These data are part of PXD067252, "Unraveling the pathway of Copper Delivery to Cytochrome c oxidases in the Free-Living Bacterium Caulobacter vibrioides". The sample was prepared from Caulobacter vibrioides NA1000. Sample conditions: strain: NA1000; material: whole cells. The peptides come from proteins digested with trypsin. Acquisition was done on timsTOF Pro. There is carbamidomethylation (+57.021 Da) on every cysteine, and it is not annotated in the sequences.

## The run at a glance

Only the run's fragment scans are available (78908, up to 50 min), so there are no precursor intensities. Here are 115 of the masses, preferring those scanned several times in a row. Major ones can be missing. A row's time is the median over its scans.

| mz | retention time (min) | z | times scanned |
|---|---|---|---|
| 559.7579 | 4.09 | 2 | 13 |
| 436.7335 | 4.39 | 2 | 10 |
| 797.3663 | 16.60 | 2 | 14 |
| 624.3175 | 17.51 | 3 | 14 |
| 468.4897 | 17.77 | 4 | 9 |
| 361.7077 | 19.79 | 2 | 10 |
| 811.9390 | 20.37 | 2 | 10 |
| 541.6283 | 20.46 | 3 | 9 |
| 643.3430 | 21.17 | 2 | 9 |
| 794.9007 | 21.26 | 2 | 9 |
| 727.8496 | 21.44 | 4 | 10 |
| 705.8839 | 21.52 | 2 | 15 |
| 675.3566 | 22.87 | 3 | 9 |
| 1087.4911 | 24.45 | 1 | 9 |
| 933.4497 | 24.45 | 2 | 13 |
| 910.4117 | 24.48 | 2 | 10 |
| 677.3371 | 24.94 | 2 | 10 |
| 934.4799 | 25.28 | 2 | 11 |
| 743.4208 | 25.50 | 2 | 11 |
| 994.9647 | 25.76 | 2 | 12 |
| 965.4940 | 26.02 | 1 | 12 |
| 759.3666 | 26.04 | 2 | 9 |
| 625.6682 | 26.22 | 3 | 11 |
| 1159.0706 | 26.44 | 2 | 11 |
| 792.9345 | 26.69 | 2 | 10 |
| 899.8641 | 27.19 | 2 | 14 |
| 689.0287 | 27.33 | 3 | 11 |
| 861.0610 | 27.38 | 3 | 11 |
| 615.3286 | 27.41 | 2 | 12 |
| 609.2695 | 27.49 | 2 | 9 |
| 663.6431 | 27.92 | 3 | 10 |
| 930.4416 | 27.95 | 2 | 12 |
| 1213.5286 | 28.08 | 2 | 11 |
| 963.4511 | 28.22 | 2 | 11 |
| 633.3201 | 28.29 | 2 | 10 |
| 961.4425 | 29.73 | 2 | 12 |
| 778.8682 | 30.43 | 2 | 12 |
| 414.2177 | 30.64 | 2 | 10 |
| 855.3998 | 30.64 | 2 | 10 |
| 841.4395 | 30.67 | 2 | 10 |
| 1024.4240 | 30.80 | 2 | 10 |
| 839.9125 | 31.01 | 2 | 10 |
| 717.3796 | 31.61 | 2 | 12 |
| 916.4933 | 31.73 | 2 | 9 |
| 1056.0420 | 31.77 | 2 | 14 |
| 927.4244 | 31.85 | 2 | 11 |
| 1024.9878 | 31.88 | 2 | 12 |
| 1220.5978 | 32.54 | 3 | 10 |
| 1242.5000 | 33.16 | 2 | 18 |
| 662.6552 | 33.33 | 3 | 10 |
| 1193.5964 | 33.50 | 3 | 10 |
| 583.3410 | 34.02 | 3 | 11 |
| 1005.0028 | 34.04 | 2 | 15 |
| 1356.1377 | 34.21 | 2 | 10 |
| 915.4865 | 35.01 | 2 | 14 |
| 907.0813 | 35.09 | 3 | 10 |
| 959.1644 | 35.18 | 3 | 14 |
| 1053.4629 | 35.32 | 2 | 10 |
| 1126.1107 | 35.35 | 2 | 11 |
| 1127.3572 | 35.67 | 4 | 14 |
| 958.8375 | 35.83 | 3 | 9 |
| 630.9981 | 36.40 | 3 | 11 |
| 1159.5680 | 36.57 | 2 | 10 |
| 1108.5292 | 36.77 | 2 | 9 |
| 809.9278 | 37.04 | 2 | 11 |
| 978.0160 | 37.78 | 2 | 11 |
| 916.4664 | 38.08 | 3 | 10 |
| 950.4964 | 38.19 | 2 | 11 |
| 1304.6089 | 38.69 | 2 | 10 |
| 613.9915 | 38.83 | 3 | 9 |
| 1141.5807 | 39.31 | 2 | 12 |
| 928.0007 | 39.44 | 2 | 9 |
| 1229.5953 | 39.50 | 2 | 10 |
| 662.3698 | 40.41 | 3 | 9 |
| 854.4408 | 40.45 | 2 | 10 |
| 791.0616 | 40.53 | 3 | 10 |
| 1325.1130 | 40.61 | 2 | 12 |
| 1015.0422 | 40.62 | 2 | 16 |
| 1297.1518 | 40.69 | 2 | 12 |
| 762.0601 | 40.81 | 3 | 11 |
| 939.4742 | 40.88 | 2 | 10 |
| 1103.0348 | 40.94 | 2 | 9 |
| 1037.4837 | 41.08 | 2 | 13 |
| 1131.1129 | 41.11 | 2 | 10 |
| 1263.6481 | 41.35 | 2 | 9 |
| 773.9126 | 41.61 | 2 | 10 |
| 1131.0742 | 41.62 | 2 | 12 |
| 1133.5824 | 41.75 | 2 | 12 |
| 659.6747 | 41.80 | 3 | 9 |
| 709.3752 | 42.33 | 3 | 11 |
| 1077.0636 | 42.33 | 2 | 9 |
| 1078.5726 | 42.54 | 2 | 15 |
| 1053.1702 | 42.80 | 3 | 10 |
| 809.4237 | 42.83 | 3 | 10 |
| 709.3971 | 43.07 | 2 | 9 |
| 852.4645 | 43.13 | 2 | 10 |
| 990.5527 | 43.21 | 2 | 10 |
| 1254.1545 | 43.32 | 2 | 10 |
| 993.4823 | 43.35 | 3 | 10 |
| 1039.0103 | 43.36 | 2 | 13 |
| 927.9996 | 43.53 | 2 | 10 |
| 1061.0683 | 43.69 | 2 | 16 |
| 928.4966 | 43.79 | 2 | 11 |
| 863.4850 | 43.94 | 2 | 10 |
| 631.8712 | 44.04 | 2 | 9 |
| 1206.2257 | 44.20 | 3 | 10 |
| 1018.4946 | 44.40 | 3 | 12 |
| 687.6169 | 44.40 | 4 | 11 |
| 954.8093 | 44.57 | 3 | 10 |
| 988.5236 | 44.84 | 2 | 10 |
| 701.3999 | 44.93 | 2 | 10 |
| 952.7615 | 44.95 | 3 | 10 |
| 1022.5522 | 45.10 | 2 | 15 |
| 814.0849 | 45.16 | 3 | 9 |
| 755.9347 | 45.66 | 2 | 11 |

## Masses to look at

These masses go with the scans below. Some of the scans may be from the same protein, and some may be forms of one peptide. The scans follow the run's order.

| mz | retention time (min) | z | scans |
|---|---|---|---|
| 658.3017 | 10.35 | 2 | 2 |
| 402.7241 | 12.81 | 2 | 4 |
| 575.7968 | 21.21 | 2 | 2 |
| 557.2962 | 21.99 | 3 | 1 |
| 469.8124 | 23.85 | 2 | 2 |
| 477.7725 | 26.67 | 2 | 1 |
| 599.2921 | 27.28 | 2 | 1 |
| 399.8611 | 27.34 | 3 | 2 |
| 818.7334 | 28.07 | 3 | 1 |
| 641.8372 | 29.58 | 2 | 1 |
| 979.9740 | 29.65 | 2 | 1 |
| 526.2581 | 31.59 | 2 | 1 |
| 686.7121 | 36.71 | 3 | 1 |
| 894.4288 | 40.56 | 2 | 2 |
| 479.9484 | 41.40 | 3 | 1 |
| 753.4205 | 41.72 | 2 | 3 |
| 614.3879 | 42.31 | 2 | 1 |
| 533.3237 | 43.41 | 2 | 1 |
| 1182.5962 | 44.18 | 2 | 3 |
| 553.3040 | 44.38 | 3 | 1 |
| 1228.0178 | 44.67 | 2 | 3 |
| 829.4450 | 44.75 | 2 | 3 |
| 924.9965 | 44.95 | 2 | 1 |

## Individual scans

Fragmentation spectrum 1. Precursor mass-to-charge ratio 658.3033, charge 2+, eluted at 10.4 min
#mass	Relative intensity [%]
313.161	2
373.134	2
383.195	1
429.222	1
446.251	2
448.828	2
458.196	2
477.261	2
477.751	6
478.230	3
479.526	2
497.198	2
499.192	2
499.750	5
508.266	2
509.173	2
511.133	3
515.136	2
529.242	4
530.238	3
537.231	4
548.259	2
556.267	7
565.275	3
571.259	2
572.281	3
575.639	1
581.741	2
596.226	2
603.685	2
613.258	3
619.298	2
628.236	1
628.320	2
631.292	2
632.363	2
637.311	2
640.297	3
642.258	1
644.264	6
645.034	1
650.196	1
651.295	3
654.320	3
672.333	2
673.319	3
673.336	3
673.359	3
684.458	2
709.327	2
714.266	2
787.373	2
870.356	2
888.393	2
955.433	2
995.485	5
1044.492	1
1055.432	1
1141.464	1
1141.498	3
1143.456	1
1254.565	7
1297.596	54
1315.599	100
Shortlist:
- ADDARDPERDR, very likely, 90%
Protein: Oligoendopeptidase F (B7Z12_08265, A0A258D7Q3)
Peak annotations: 446.251 y3; 672.333 y5; 787.373 y6; 565.275 y9^2; 373.134 b4; 529.242 b5; 644.264 b6; 870.356 b8; 1141.498 b10; 429.222 y3-NH3; 654.320 y5-H2O; 556.267 y9-H2O^2; 1315.599 precursor

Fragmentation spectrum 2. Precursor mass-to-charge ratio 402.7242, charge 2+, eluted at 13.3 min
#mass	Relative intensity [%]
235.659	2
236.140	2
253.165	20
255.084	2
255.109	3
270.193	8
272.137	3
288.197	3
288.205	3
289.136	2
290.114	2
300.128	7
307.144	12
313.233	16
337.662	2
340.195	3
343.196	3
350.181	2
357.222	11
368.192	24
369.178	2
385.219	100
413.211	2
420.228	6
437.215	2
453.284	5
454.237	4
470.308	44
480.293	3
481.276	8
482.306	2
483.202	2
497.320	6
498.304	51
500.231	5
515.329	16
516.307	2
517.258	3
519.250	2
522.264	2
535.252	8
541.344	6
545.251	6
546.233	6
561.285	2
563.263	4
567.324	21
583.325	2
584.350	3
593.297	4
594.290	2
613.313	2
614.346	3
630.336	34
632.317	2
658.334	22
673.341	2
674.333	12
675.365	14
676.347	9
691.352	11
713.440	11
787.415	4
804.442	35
Shortlist: unidentified

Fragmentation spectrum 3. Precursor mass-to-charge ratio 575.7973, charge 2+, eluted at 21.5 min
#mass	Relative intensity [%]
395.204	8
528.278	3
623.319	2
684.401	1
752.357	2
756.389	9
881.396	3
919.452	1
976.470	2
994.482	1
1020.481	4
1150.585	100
Shortlist:
- LREELDYGR, near certain, 99%
Protein: a variant or close relative of Oligoendopeptidase F (B7Z12_08265, A0A258D7Q3)
Peak annotations: 395.204 y3; 623.319 y5; 752.357 y6; 881.396 y7; 528.278 b4; 756.389 b6; 919.452 b7; 976.470 b8; 1020.481 y8-NH3; 1150.585 precursor

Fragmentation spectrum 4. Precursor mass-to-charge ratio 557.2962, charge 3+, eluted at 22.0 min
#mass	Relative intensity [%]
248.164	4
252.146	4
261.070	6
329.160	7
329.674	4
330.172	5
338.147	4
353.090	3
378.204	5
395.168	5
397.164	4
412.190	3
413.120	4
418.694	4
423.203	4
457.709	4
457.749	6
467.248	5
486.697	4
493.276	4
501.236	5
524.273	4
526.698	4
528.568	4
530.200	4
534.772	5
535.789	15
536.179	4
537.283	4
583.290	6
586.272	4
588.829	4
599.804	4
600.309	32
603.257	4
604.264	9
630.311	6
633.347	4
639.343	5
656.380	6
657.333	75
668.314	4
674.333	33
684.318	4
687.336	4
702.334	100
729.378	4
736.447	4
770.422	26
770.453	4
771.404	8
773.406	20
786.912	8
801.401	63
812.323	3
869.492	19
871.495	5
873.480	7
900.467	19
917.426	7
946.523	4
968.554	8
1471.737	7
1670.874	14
Shortlist:
- VGEHAAHVVLGPEAQR, very likely, 90%
Protein: PTS system, N-acetylglucosamine-specific IIBC component (CCNA_00458, A0A0H3C5G3)
Peak annotations: 600.309 y5; 657.333 y6; 770.422 y7; 869.492 y8; 968.554 y9; 588.829 y11^2; 524.273 y15^3; 423.203 b4; 702.334 b7; 801.401 b8; 900.467 b9; 535.789 b11^2; 583.290 y5-NH3; 684.318 b7-H2O; 674.333 a7; 773.406 a8; 338.147 EHA internal; 395.168 GEHA internal

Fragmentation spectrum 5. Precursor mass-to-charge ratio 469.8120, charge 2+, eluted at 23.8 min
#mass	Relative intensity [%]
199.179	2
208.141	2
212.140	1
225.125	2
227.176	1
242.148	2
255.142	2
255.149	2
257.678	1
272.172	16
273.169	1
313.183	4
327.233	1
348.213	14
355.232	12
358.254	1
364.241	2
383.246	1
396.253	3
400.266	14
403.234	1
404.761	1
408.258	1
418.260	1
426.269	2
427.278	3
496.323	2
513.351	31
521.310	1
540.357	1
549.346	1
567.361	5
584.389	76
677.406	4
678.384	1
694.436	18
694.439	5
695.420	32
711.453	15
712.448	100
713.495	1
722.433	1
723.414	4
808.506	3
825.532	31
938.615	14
Shortlist:
- LLQALKPR, near certain, 99%
Protein: Protein-L-isoaspartate O-methyltransferase (CCNA_01378, A0A0H3C774)
Peak annotations: 272.172 y2; 400.266 y3; 513.351 y4; 584.389 y5; 712.448 y6; 825.532 y7; 227.176 b2; 355.232 b3; 426.269 b4; 255.142 y2-NH3; 496.323 y4-NH3; 567.361 y5-NH3; 695.420 y6-NH3; 348.213 y6-NH3^2; 808.506 y7-NH3; 408.258 b4-H2O; 199.179 a2; 938.615 precursor

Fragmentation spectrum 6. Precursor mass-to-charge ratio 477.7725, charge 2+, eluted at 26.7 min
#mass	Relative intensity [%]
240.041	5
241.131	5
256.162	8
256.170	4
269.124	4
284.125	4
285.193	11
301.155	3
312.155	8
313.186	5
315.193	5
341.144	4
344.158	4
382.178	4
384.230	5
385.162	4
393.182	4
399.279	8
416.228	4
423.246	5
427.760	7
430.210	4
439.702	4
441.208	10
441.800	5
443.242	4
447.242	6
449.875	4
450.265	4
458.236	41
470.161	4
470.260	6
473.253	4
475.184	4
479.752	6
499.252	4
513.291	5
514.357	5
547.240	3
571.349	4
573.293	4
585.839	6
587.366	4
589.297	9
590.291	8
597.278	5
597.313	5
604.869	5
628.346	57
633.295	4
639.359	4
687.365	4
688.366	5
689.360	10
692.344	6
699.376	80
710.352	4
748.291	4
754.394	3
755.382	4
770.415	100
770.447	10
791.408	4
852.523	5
Shortlist:
- ALAAGIPGER, near certain, 99%
Protein: Diaminopimelate decarboxylase (lysA, A0A0H3C9G7)
Peak annotations: 458.236 y4; 628.346 y6; 699.376 y7; 770.415 y8; 256.162 b3; 384.230 b5; 344.158 y3-NH3; 441.208 y4-NH3; 284.125 PGE internal; 313.186 LAAG internal

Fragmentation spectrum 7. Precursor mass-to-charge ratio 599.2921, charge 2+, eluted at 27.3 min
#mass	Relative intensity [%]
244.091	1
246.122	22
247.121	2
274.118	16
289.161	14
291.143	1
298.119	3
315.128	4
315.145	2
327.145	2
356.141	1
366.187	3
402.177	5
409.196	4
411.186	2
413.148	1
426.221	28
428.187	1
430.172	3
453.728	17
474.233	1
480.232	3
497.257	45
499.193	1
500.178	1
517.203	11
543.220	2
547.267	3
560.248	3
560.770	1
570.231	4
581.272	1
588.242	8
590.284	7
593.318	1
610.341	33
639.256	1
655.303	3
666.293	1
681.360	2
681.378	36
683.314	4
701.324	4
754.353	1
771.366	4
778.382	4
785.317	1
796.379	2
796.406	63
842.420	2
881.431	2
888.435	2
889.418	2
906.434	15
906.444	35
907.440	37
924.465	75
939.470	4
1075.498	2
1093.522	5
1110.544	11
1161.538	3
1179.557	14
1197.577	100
Shortlist:
- SWQDALAHGGR, near certain, 99%
Protein: Protein-L-isoaspartate O-methyltransferase (CCNA_01378, A0A0H3C774)
Peak annotations: 289.161 y3; 426.221 y4; 497.257 y5; 610.341 y6; 681.378 y7; 796.406 y8; 924.465 y9; 1110.544 y10; 274.118 b2; 402.177 b3; 517.203 b4; 588.242 b5; 701.324 b6; 409.196 y4-NH3; 480.232 y5-NH3; 593.318 y6-NH3; 906.444 y9-H2O; 907.440 y9-NH3; 453.728 y9-H2O^2; 1093.522 y10-NH3; 547.267 y10-NH3^2; 499.193 b4-H2O; 500.178 b4-NH3; 570.231 b5-H2O; 683.314 b6-H2O; 754.353 b7-H2O; 246.122 a2; 560.248 a5; 590.284 precursor-H2O^2; 1197.577 precursor; 244.091 QD internal; 315.128 QDA internal; 315.145 WQ internal; 430.172 WQD internal

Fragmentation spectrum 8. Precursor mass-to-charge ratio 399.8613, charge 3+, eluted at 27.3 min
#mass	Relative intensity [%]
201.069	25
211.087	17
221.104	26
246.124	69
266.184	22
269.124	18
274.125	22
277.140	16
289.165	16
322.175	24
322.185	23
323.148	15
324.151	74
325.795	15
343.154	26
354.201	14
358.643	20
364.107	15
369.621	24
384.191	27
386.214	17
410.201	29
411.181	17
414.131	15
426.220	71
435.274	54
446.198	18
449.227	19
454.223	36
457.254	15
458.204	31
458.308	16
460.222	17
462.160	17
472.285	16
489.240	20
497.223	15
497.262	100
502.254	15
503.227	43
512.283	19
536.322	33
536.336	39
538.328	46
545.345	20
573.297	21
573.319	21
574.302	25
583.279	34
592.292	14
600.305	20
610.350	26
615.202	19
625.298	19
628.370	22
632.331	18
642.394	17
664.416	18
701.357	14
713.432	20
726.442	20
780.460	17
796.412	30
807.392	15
Same neutral mass as scan 7, in a different charge state and at about the same time. The peaks in common include scan 7's b2, y3, y4, y5, y6 and y8.
Shortlist:
- SWQDALAHGGR, near certain, 98%
Protein: Protein-L-isoaspartate O-methyltransferase (CCNA_01378, A0A0H3C774)
Peak annotations: 289.165 y3; 426.220 y4; 497.262 y5; 610.350 y6; 796.412 y8; 274.125 b2; 454.223 y9-NH3^2; 503.227 b10-H2O^2; 246.124 a2; 323.148 AHGG internal

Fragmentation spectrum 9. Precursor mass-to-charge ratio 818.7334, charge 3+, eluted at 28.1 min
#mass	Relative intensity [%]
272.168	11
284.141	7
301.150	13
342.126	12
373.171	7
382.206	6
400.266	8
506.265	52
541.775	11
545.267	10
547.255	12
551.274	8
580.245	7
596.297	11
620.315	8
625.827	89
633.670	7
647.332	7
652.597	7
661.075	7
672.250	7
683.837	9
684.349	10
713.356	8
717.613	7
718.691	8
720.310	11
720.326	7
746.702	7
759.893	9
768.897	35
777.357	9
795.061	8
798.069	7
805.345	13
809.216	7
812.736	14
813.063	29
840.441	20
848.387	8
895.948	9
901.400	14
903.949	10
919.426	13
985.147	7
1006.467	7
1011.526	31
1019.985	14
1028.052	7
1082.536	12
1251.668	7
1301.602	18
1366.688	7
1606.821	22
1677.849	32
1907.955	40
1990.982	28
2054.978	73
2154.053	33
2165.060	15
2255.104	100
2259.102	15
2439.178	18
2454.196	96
Shortlist:
- AQTVM(+15.99)TEAAGLDPAAPEDAAQKPR, near certain, 99%
Protein: Multimodular transpeptidase-transglycosylase PBP 1A (pbp1A, A0A0H3C701)
Peak annotations: 272.168 y2; 400.266 y3; 1011.526 y9; 506.265 y9^2; 541.775 y10^2; 625.827 y12^2; 1606.821 y16; 1677.849 y17; 903.949 y18^2; 1907.955 y19; 2054.978 y20; 2154.053 y21; 718.691 y21^3; 2255.104 y22; 795.061 y23^3; 301.150 b3; 547.255 b5; 777.357 b7; 848.387 b8; 919.426 b9; 1301.602 b13; 759.893 y15-NH3^2; 1990.982 y20-CH4SO; 382.206 b4-H2O; 901.400 b9-H2O; 2165.060 b22-H2O; 812.736 precursor-H2O^3; 813.063 precursor-NH3^3; 2454.196 precursor; 373.171 TEAA internal

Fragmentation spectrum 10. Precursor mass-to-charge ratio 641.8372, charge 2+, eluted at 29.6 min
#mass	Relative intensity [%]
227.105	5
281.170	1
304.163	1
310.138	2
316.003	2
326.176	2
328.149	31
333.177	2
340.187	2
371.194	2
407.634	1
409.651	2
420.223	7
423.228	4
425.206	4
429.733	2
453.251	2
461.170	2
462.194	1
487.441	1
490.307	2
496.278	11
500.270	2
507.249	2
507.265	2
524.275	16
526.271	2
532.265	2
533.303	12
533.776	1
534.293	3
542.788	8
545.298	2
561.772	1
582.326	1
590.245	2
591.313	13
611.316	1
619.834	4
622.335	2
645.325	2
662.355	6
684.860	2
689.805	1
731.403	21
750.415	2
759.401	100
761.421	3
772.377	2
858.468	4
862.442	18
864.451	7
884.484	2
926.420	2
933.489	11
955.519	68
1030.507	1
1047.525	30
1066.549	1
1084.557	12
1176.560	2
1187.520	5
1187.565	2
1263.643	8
Shortlist:
- TPEPVPELSTGR, near certain, 99%
Protein: a variant or close relative of Oligoendopeptidase F (B7Z12_08265, A0A258D7Q3)
Peak annotations: 420.223 y4; 533.303 y5; 662.355 y6; 759.401 y7; 858.468 y8; 429.733 y8^2; 955.519 y9; 1084.557 y10; 542.788 y10^2; 591.313 y11^2; 328.149 b3; 425.206 b4; 524.275 b5; 645.325 y6-NH3; 371.194 y7-H2O^2; 1066.549 y10-H2O; 533.776 y10-H2O^2; 310.138 b3-H2O; 496.278 a5; 227.105 PE internal; 340.187 PEL internal; 423.228 PEPV internal

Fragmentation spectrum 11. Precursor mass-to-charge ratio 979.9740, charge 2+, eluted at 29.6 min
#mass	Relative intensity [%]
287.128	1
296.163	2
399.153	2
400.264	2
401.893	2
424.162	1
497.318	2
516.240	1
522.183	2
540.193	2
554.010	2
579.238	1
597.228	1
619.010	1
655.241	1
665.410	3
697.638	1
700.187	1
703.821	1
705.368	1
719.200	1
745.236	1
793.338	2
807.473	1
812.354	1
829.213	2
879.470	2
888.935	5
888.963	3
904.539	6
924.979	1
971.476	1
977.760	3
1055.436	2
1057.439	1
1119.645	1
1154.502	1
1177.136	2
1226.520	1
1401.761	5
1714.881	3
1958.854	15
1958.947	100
Shortlist:
- (+42.01)-SDPTDPADDVPAAPAPKPR, very likely, 90%
Protein: Multimodular transpeptidase-transglycosylase PBP 1A (pbp1A, A0A0H3C701)
Peak annotations: 400.264 y3; 497.318 y4; 665.410 y6; 807.473 y8; 904.539 y9; 1401.761 y14; 1714.881 y17; 1055.436 b10; 540.193 b5-H2O; 971.476 precursor-NH3^2; 1958.947 precursor

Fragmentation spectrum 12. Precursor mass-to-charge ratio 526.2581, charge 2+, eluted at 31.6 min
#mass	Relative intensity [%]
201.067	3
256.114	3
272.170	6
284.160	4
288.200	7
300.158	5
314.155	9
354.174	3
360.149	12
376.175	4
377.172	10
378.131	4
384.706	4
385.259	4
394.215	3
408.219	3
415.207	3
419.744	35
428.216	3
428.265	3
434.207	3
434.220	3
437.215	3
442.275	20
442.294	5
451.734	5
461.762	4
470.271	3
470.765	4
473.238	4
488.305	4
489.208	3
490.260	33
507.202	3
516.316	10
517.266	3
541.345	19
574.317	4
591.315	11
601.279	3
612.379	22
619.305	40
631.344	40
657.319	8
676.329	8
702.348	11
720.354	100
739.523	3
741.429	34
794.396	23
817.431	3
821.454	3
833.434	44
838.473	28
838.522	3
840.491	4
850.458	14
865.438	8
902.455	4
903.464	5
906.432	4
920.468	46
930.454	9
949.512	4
Shortlist:
- MSLTELSDR, near certain, 99%
Protein: Cro/CI-family transcriptional regulator (CCNA_00149, A0A0H3C636)
Peak annotations: 377.172 y3; 490.260 y4; 619.305 y5; 720.354 y6; 833.434 y7; 920.468 y8; 360.149 y3-NH3; 473.238 y4-NH3; 702.348 y6-H2O; 408.219 y7-H2O^2; 902.455 y8-H2O; 451.734 y8-H2O^2; 201.067 b2-H2O; 314.155 b3-H2O; 415.207 b4-H2O; 657.319 b6-H2O
Likely co-fragmented peptide: ITPEAVGLPR, charge 2, m/z 526.81; its peaks: 272.170 y2; 442.275 y4; 541.345 y5; 612.379 y6; 741.429 y7; 838.473 y8

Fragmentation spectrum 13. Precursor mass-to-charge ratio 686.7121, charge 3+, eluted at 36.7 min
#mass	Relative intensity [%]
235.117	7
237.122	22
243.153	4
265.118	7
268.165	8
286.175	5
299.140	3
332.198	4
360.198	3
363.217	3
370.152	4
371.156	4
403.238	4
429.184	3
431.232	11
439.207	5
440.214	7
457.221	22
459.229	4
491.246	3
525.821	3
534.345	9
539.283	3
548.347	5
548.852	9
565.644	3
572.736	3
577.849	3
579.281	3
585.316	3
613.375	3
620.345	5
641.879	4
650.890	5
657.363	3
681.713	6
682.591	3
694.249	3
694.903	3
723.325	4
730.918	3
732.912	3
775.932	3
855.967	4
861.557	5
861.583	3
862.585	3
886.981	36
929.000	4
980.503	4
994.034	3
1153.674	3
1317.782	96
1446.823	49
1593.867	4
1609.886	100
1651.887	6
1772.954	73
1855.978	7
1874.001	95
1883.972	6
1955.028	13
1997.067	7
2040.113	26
Shortlist: no peptide assigned

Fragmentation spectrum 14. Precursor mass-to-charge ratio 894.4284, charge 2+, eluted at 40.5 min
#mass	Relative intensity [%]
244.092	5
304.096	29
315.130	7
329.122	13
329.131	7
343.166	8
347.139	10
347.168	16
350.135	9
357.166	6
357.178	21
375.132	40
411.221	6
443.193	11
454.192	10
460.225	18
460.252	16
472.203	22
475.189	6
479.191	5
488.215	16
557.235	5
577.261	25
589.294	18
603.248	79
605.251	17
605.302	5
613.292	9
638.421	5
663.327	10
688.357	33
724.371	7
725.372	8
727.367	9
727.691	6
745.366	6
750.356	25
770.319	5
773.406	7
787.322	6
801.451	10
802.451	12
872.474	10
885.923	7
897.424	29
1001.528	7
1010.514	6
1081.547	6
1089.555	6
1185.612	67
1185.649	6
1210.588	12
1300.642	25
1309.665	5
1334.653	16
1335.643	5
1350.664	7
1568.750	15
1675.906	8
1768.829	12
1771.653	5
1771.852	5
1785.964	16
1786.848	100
Shortlist:
- MDGALDPSEAIVEIGDR, near certain, 99%
Protein: Oligoendopeptidase F (B7Z12_08265, A0A258D7Q3)
Peak annotations: 347.168 y3; 460.252 y4; 589.294 y5; 688.357 y6; 801.451 y7; 872.474 y8; 1001.528 y9; 1185.612 y11; 1300.642 y12; 304.096 b3; 375.132 b4; 488.215 b5; 603.248 b6; 787.322 b8; 347.139 a4; 460.225 a5; 885.923 precursor-NH3^2; 244.092 DGA internal; 357.178 DGAL internal

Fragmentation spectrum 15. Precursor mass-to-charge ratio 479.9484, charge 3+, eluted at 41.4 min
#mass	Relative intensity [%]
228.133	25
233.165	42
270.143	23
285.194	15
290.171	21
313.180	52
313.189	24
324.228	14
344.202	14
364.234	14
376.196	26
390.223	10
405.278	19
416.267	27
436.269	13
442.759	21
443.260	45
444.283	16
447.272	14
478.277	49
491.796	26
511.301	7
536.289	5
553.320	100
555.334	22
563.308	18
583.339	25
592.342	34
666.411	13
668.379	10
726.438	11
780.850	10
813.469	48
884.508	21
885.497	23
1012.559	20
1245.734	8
Shortlist:
- AAIGLGAAFLHLGAR, near certain, 99%
Protein: a variant or close relative of Oligoendopeptidase F (B7Z12_08265, A0A258D7Q3)
Peak annotations: 416.267 y4; 553.320 y5; 666.411 y6; 813.469 y7; 884.508 y8; 442.759 y8^2; 478.277 y9^2; 1012.559 y10; 313.189 b4; 536.289 y5-NH3; 583.339 y12-NH3^2; 1245.734 b14-H2O; 285.194 a4; 228.133 GLG internal; 364.234 LHL internal; 511.301 FLHL internal

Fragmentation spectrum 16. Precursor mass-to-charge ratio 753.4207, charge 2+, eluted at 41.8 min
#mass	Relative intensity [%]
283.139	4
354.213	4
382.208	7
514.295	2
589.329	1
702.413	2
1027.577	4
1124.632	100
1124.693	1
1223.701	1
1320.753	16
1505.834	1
Shortlist:
- GQPVPPEVIEALTR, very likely, 90%
Protein: DUF6249 domain-containing protein (CCNA_03893, A0A0H3ICS3)
Peak annotations: 589.329 y5; 702.413 y6; 1027.577 y9; 514.295 y9^2; 1124.632 y10; 1223.701 y11; 1320.753 y12; 283.139 b3; 382.208 b4; 354.213 a4; 1505.834 precursor

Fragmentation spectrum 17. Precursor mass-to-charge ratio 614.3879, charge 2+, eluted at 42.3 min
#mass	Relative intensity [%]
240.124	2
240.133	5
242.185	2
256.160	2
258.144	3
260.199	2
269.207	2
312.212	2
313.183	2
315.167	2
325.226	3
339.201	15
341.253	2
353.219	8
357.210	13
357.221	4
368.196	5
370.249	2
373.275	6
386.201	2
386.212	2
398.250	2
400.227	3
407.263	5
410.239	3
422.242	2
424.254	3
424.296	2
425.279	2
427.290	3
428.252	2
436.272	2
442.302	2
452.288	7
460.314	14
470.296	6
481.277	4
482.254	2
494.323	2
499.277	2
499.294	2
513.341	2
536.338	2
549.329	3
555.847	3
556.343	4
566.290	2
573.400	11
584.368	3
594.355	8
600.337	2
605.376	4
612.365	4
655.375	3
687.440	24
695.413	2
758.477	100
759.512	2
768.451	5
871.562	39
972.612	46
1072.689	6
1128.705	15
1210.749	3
Shortlist:
- VGVTIANLSILK, near certain, 99%
Protein: Cro/CI-family transcriptional regulator (CCNA_00149, A0A0H3C636)
Peak annotations: 260.199 y2; 373.275 y3; 460.314 y4; 573.400 y5; 687.440 y6; 758.477 y7; 871.562 y8; 972.612 y9; 536.338 y10^2; 1128.705 y11; 357.210 b4; 470.296 b5; 655.375 b7; 768.451 b8; 242.185 y2-H2O; 442.302 y4-H2O; 555.847 y11-H2O^2; 556.343 y11-NH3^2; 339.201 b4-H2O; 452.288 b5-H2O; 605.376 precursor-H2O^2; 240.133 GVT-H2O internal; 258.144 GVT internal; 315.167 NLS internal; 386.201 ANLS internal; 427.290 LSIL internal; 428.252 NLSI internal

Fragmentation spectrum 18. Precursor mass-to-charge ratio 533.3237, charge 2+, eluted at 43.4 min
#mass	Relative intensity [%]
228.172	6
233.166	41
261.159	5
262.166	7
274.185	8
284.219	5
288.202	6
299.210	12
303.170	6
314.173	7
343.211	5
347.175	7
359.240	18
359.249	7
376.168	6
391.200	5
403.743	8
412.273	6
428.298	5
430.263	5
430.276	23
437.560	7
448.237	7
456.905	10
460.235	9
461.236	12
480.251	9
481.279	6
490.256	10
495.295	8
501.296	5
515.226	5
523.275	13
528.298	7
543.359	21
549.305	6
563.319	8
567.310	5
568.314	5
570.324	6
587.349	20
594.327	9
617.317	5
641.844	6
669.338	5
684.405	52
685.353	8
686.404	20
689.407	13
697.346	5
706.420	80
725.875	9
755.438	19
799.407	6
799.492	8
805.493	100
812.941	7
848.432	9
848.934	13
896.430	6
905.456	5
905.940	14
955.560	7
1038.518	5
Shortlist:
- LFVYLAALR, near certain, 99%
Protein: Multimodular transpeptidase-transglycosylase PBP 1A (pbp1A, A0A0H3C701)
Peak annotations: 288.202 y2; 359.240 y3; 430.276 y4; 543.359 y5; 706.420 y6; 805.493 y7; 261.159 b2; 689.407 b6-H2O; 233.166 a2

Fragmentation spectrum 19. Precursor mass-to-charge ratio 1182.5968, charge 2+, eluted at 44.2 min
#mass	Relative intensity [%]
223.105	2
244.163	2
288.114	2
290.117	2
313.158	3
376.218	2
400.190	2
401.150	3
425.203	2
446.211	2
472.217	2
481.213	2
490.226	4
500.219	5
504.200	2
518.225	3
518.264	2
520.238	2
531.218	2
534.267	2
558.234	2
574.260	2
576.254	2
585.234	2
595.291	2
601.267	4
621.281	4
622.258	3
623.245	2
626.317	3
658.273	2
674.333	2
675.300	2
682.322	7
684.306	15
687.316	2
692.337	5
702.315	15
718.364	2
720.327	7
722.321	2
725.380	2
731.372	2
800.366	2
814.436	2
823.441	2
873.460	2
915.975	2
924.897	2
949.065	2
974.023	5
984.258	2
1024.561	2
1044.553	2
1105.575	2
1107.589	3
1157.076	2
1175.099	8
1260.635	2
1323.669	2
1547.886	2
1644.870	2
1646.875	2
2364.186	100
Shortlist:
- EGMTVTTPILDTPVQVSGYMPK, very likely, 90%
Protein: Multimodular transpeptidase-transglycosylase PBP 1A (pbp1A, A0A0H3C701)
Peak annotations: 244.163 y2; 595.291 y5; 682.322 y6; 1105.575 y10; 1644.870 y15; 873.460 y16^2; 518.225 b5; 720.327 b7; 814.436 y15-NH3^2; 401.150 b4-H2O; 500.219 b5-H2O; 601.267 b6-H2O; 702.315 b7-H2O; 290.117 a3; 2364.186 precursor

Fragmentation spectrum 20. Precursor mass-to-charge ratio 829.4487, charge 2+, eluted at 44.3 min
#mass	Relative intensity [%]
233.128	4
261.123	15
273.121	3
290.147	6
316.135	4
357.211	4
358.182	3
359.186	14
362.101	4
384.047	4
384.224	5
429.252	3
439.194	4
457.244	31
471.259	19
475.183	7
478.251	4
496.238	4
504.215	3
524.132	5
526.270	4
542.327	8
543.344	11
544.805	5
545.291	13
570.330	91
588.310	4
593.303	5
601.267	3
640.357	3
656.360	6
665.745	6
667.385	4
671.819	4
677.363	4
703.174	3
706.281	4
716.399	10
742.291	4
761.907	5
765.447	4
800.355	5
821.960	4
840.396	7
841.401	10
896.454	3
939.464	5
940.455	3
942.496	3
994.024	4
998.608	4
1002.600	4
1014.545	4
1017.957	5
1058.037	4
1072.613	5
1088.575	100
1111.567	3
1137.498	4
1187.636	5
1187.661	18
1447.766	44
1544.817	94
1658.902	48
Shortlist:
- LPPYVPGAFIAIEDR, near certain, 99%
Protein: Multimodular transpeptidase-transglycosylase PBP 1A (pbp1A, A0A0H3C701)
Peak annotations: 290.147 y2; 716.399 y6; 1088.575 y10; 1187.636 y11; 1447.766 y13; 1544.817 y14; 471.259 b4; 570.330 b5; 667.385 b6; 942.496 b9; 273.121 y2-NH3; 233.128 PY-CO internal; 261.123 PY internal; 457.244 PPYV internal

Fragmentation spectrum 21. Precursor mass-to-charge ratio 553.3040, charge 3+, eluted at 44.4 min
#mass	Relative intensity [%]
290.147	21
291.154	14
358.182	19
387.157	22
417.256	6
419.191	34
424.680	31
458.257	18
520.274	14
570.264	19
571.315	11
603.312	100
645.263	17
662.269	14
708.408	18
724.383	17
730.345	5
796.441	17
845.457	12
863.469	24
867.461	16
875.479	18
Shortlist:
- LPPYVPGAFIAIEDR, very likely, 90%
Protein: Multimodular transpeptidase-transglycosylase PBP 1A (pbp1A, A0A0H3C701)
Peak annotations: 290.147 y2; 419.191 y3; 603.312 y5; 863.469 y7; 724.383 y13^2; 845.457 y7-H2O

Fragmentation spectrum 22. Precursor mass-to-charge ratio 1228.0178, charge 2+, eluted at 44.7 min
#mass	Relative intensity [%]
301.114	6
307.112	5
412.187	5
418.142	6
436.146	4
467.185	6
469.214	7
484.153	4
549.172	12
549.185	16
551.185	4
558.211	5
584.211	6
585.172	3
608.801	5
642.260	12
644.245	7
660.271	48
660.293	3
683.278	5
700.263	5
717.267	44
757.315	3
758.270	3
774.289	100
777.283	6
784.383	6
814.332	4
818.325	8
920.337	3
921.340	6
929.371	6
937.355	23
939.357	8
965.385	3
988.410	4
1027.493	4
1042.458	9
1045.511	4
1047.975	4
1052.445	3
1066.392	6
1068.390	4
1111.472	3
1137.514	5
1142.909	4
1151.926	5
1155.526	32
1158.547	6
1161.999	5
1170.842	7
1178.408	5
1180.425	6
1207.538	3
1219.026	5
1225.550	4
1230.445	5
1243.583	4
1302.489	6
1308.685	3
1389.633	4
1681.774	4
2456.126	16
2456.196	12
Shortlist:
- ELECQPGDLLSFEYGPADANDD, near certain, 99%
Protein: Cro/CI-family transcriptional regulator (CCNA_00149, A0A0H3C636)
Peak annotations: 549.185 y5; 717.267 y7; 774.289 y8; 937.355 y9; 1066.392 y10; 660.271 b5; 757.315 b6; 814.332 b7; 929.371 b8; 1042.458 b9; 1155.526 b10; 1389.633 b12; 1681.774 b14; 920.337 y9-NH3; 642.260 b5-H2O; 1137.514 b10-H2O; 1225.550 b11-NH3; 1219.026 precursor-H2O^2; 301.114 DAN internal; 418.142 ECQ internal

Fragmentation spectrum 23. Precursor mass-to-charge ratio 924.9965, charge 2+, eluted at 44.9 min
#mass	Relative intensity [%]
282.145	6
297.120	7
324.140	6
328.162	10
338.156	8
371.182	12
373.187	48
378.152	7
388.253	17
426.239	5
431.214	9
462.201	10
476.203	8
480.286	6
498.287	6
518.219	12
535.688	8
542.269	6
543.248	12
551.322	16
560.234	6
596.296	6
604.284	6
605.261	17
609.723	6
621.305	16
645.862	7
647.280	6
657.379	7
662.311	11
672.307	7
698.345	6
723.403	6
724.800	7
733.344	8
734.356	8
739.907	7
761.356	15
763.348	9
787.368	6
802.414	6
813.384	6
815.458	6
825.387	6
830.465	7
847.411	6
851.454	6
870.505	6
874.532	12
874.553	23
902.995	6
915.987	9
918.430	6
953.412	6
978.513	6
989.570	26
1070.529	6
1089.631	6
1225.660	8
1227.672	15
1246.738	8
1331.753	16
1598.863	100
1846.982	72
Shortlist:
- DALAM(+15.99)SGVVDPLIAYAVK, very likely, 90%
Protein: Diaminopimelate decarboxylase (lysA, A0A0H3C9G7)
Peak annotations: 480.286 y4; 551.322 y5; 874.532 y8; 989.570 y9; 1331.753 y13; 739.907 y14^2; 518.219 b5; 605.261 b6; 761.356 b8; 657.379 y13-H2O^2; 282.145 b3-H2O; 915.987 precursor-H2O^2

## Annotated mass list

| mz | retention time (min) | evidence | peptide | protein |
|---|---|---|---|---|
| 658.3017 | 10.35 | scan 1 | ADDARDPERDR | Oligoendopeptidase F (A0A258D7Q3) |
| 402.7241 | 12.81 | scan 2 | unassigned | - |
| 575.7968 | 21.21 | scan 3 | LREELDYGR | a variant or close relative of Oligoendopeptidase F (A0A258D7Q3) |
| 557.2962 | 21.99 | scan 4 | VGEHAAHVVLGPEAQR | PTS system, N-acetylglucosamine-specific IIBC component (A0A0H3C5G3) |
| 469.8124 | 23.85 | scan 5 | LLQALKPR | Protein-L-isoaspartate O-methyltransferase (A0A0H3C774) |
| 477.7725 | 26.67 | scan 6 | ALAAGIPGER | lysA |
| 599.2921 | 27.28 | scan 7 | SWQDALAHGGR | Protein-L-isoaspartate O-methyltransferase (A0A0H3C774) |
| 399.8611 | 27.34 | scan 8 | SWQDALAHGGR | Protein-L-isoaspartate O-methyltransferase (A0A0H3C774) |
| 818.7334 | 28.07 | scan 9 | AQTVM(+15.99)TEAAGLDPAAPEDAAQKPR | pbp1A |
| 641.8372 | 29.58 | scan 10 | TPEPVPELSTGR | a variant or close relative of Oligoendopeptidase F (A0A258D7Q3) |
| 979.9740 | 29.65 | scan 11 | (+42.01)-SDPTDPADDVPAAPAPKPR | pbp1A |
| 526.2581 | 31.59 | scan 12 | MSLTELSDR | Cro/CI-family transcriptional regulator (A0A0H3C636) |
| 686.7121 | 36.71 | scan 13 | unassigned | - |
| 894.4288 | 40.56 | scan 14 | MDGALDPSEAIVEIGDR | Oligoendopeptidase F (A0A258D7Q3) |
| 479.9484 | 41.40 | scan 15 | AAIGLGAAFLHLGAR | a variant or close relative of Oligoendopeptidase F (A0A258D7Q3) |
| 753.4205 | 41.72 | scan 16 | GQPVPPEVIEALTR | DUF6249 domain-containing protein (A0A0H3ICS3) |
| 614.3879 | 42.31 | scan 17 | VGVTIANLSILK | Cro/CI-family transcriptional regulator (A0A0H3C636) |
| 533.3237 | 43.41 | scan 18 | LFVYLAALR | pbp1A |
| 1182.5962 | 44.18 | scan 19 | EGMTVTTPILDTPVQVSGYMPK | pbp1A |
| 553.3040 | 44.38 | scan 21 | LPPYVPGAFIAIEDR | pbp1A |
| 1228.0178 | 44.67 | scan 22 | ELECQPGDLLSFEYGPADANDD | Cro/CI-family transcriptional regulator (A0A0H3C636) |
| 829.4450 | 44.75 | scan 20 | LPPYVPGAFIAIEDR | pbp1A |
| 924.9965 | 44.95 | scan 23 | DALAM(+15.99)SGVVDPLIAYAVK | lysA |

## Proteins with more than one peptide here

- Scans 1, 3, 10, 14 and 15: 5 peptides of Oligoendopeptidase F (B7Z12_08265, A0A258D7Q3) or of its close relatives.
- Scans 5, 7 and 8: 2 peptides of Protein-L-isoaspartate O-methyltransferase (CCNA_01378, A0A0H3C774). These scans cover residues 71-78 and 133-143 of its 190 residues.
- Scans 6 and 23: 2 peptides of Diaminopimelate decarboxylase (lysA, A0A0H3C9G7). These scans cover residues 46-63 and 92-101 of its 421 residues.
- Scans 9, 11, 18, 19, 20 and 21: 5 peptides of Multimodular transpeptidase-transglycosylase PBP 1A (pbp1A, A0A0H3C701). These scans cover residues 2-20, 27-50, 240-254 and 520-550 of its 794 residues.
- Scans 12, 17 and 22: 3 peptides of Cro/CI-family transcriptional regulator (CCNA_00149, A0A0H3C636). These scans cover residues 16-36 and 54-75 of its 75 residues.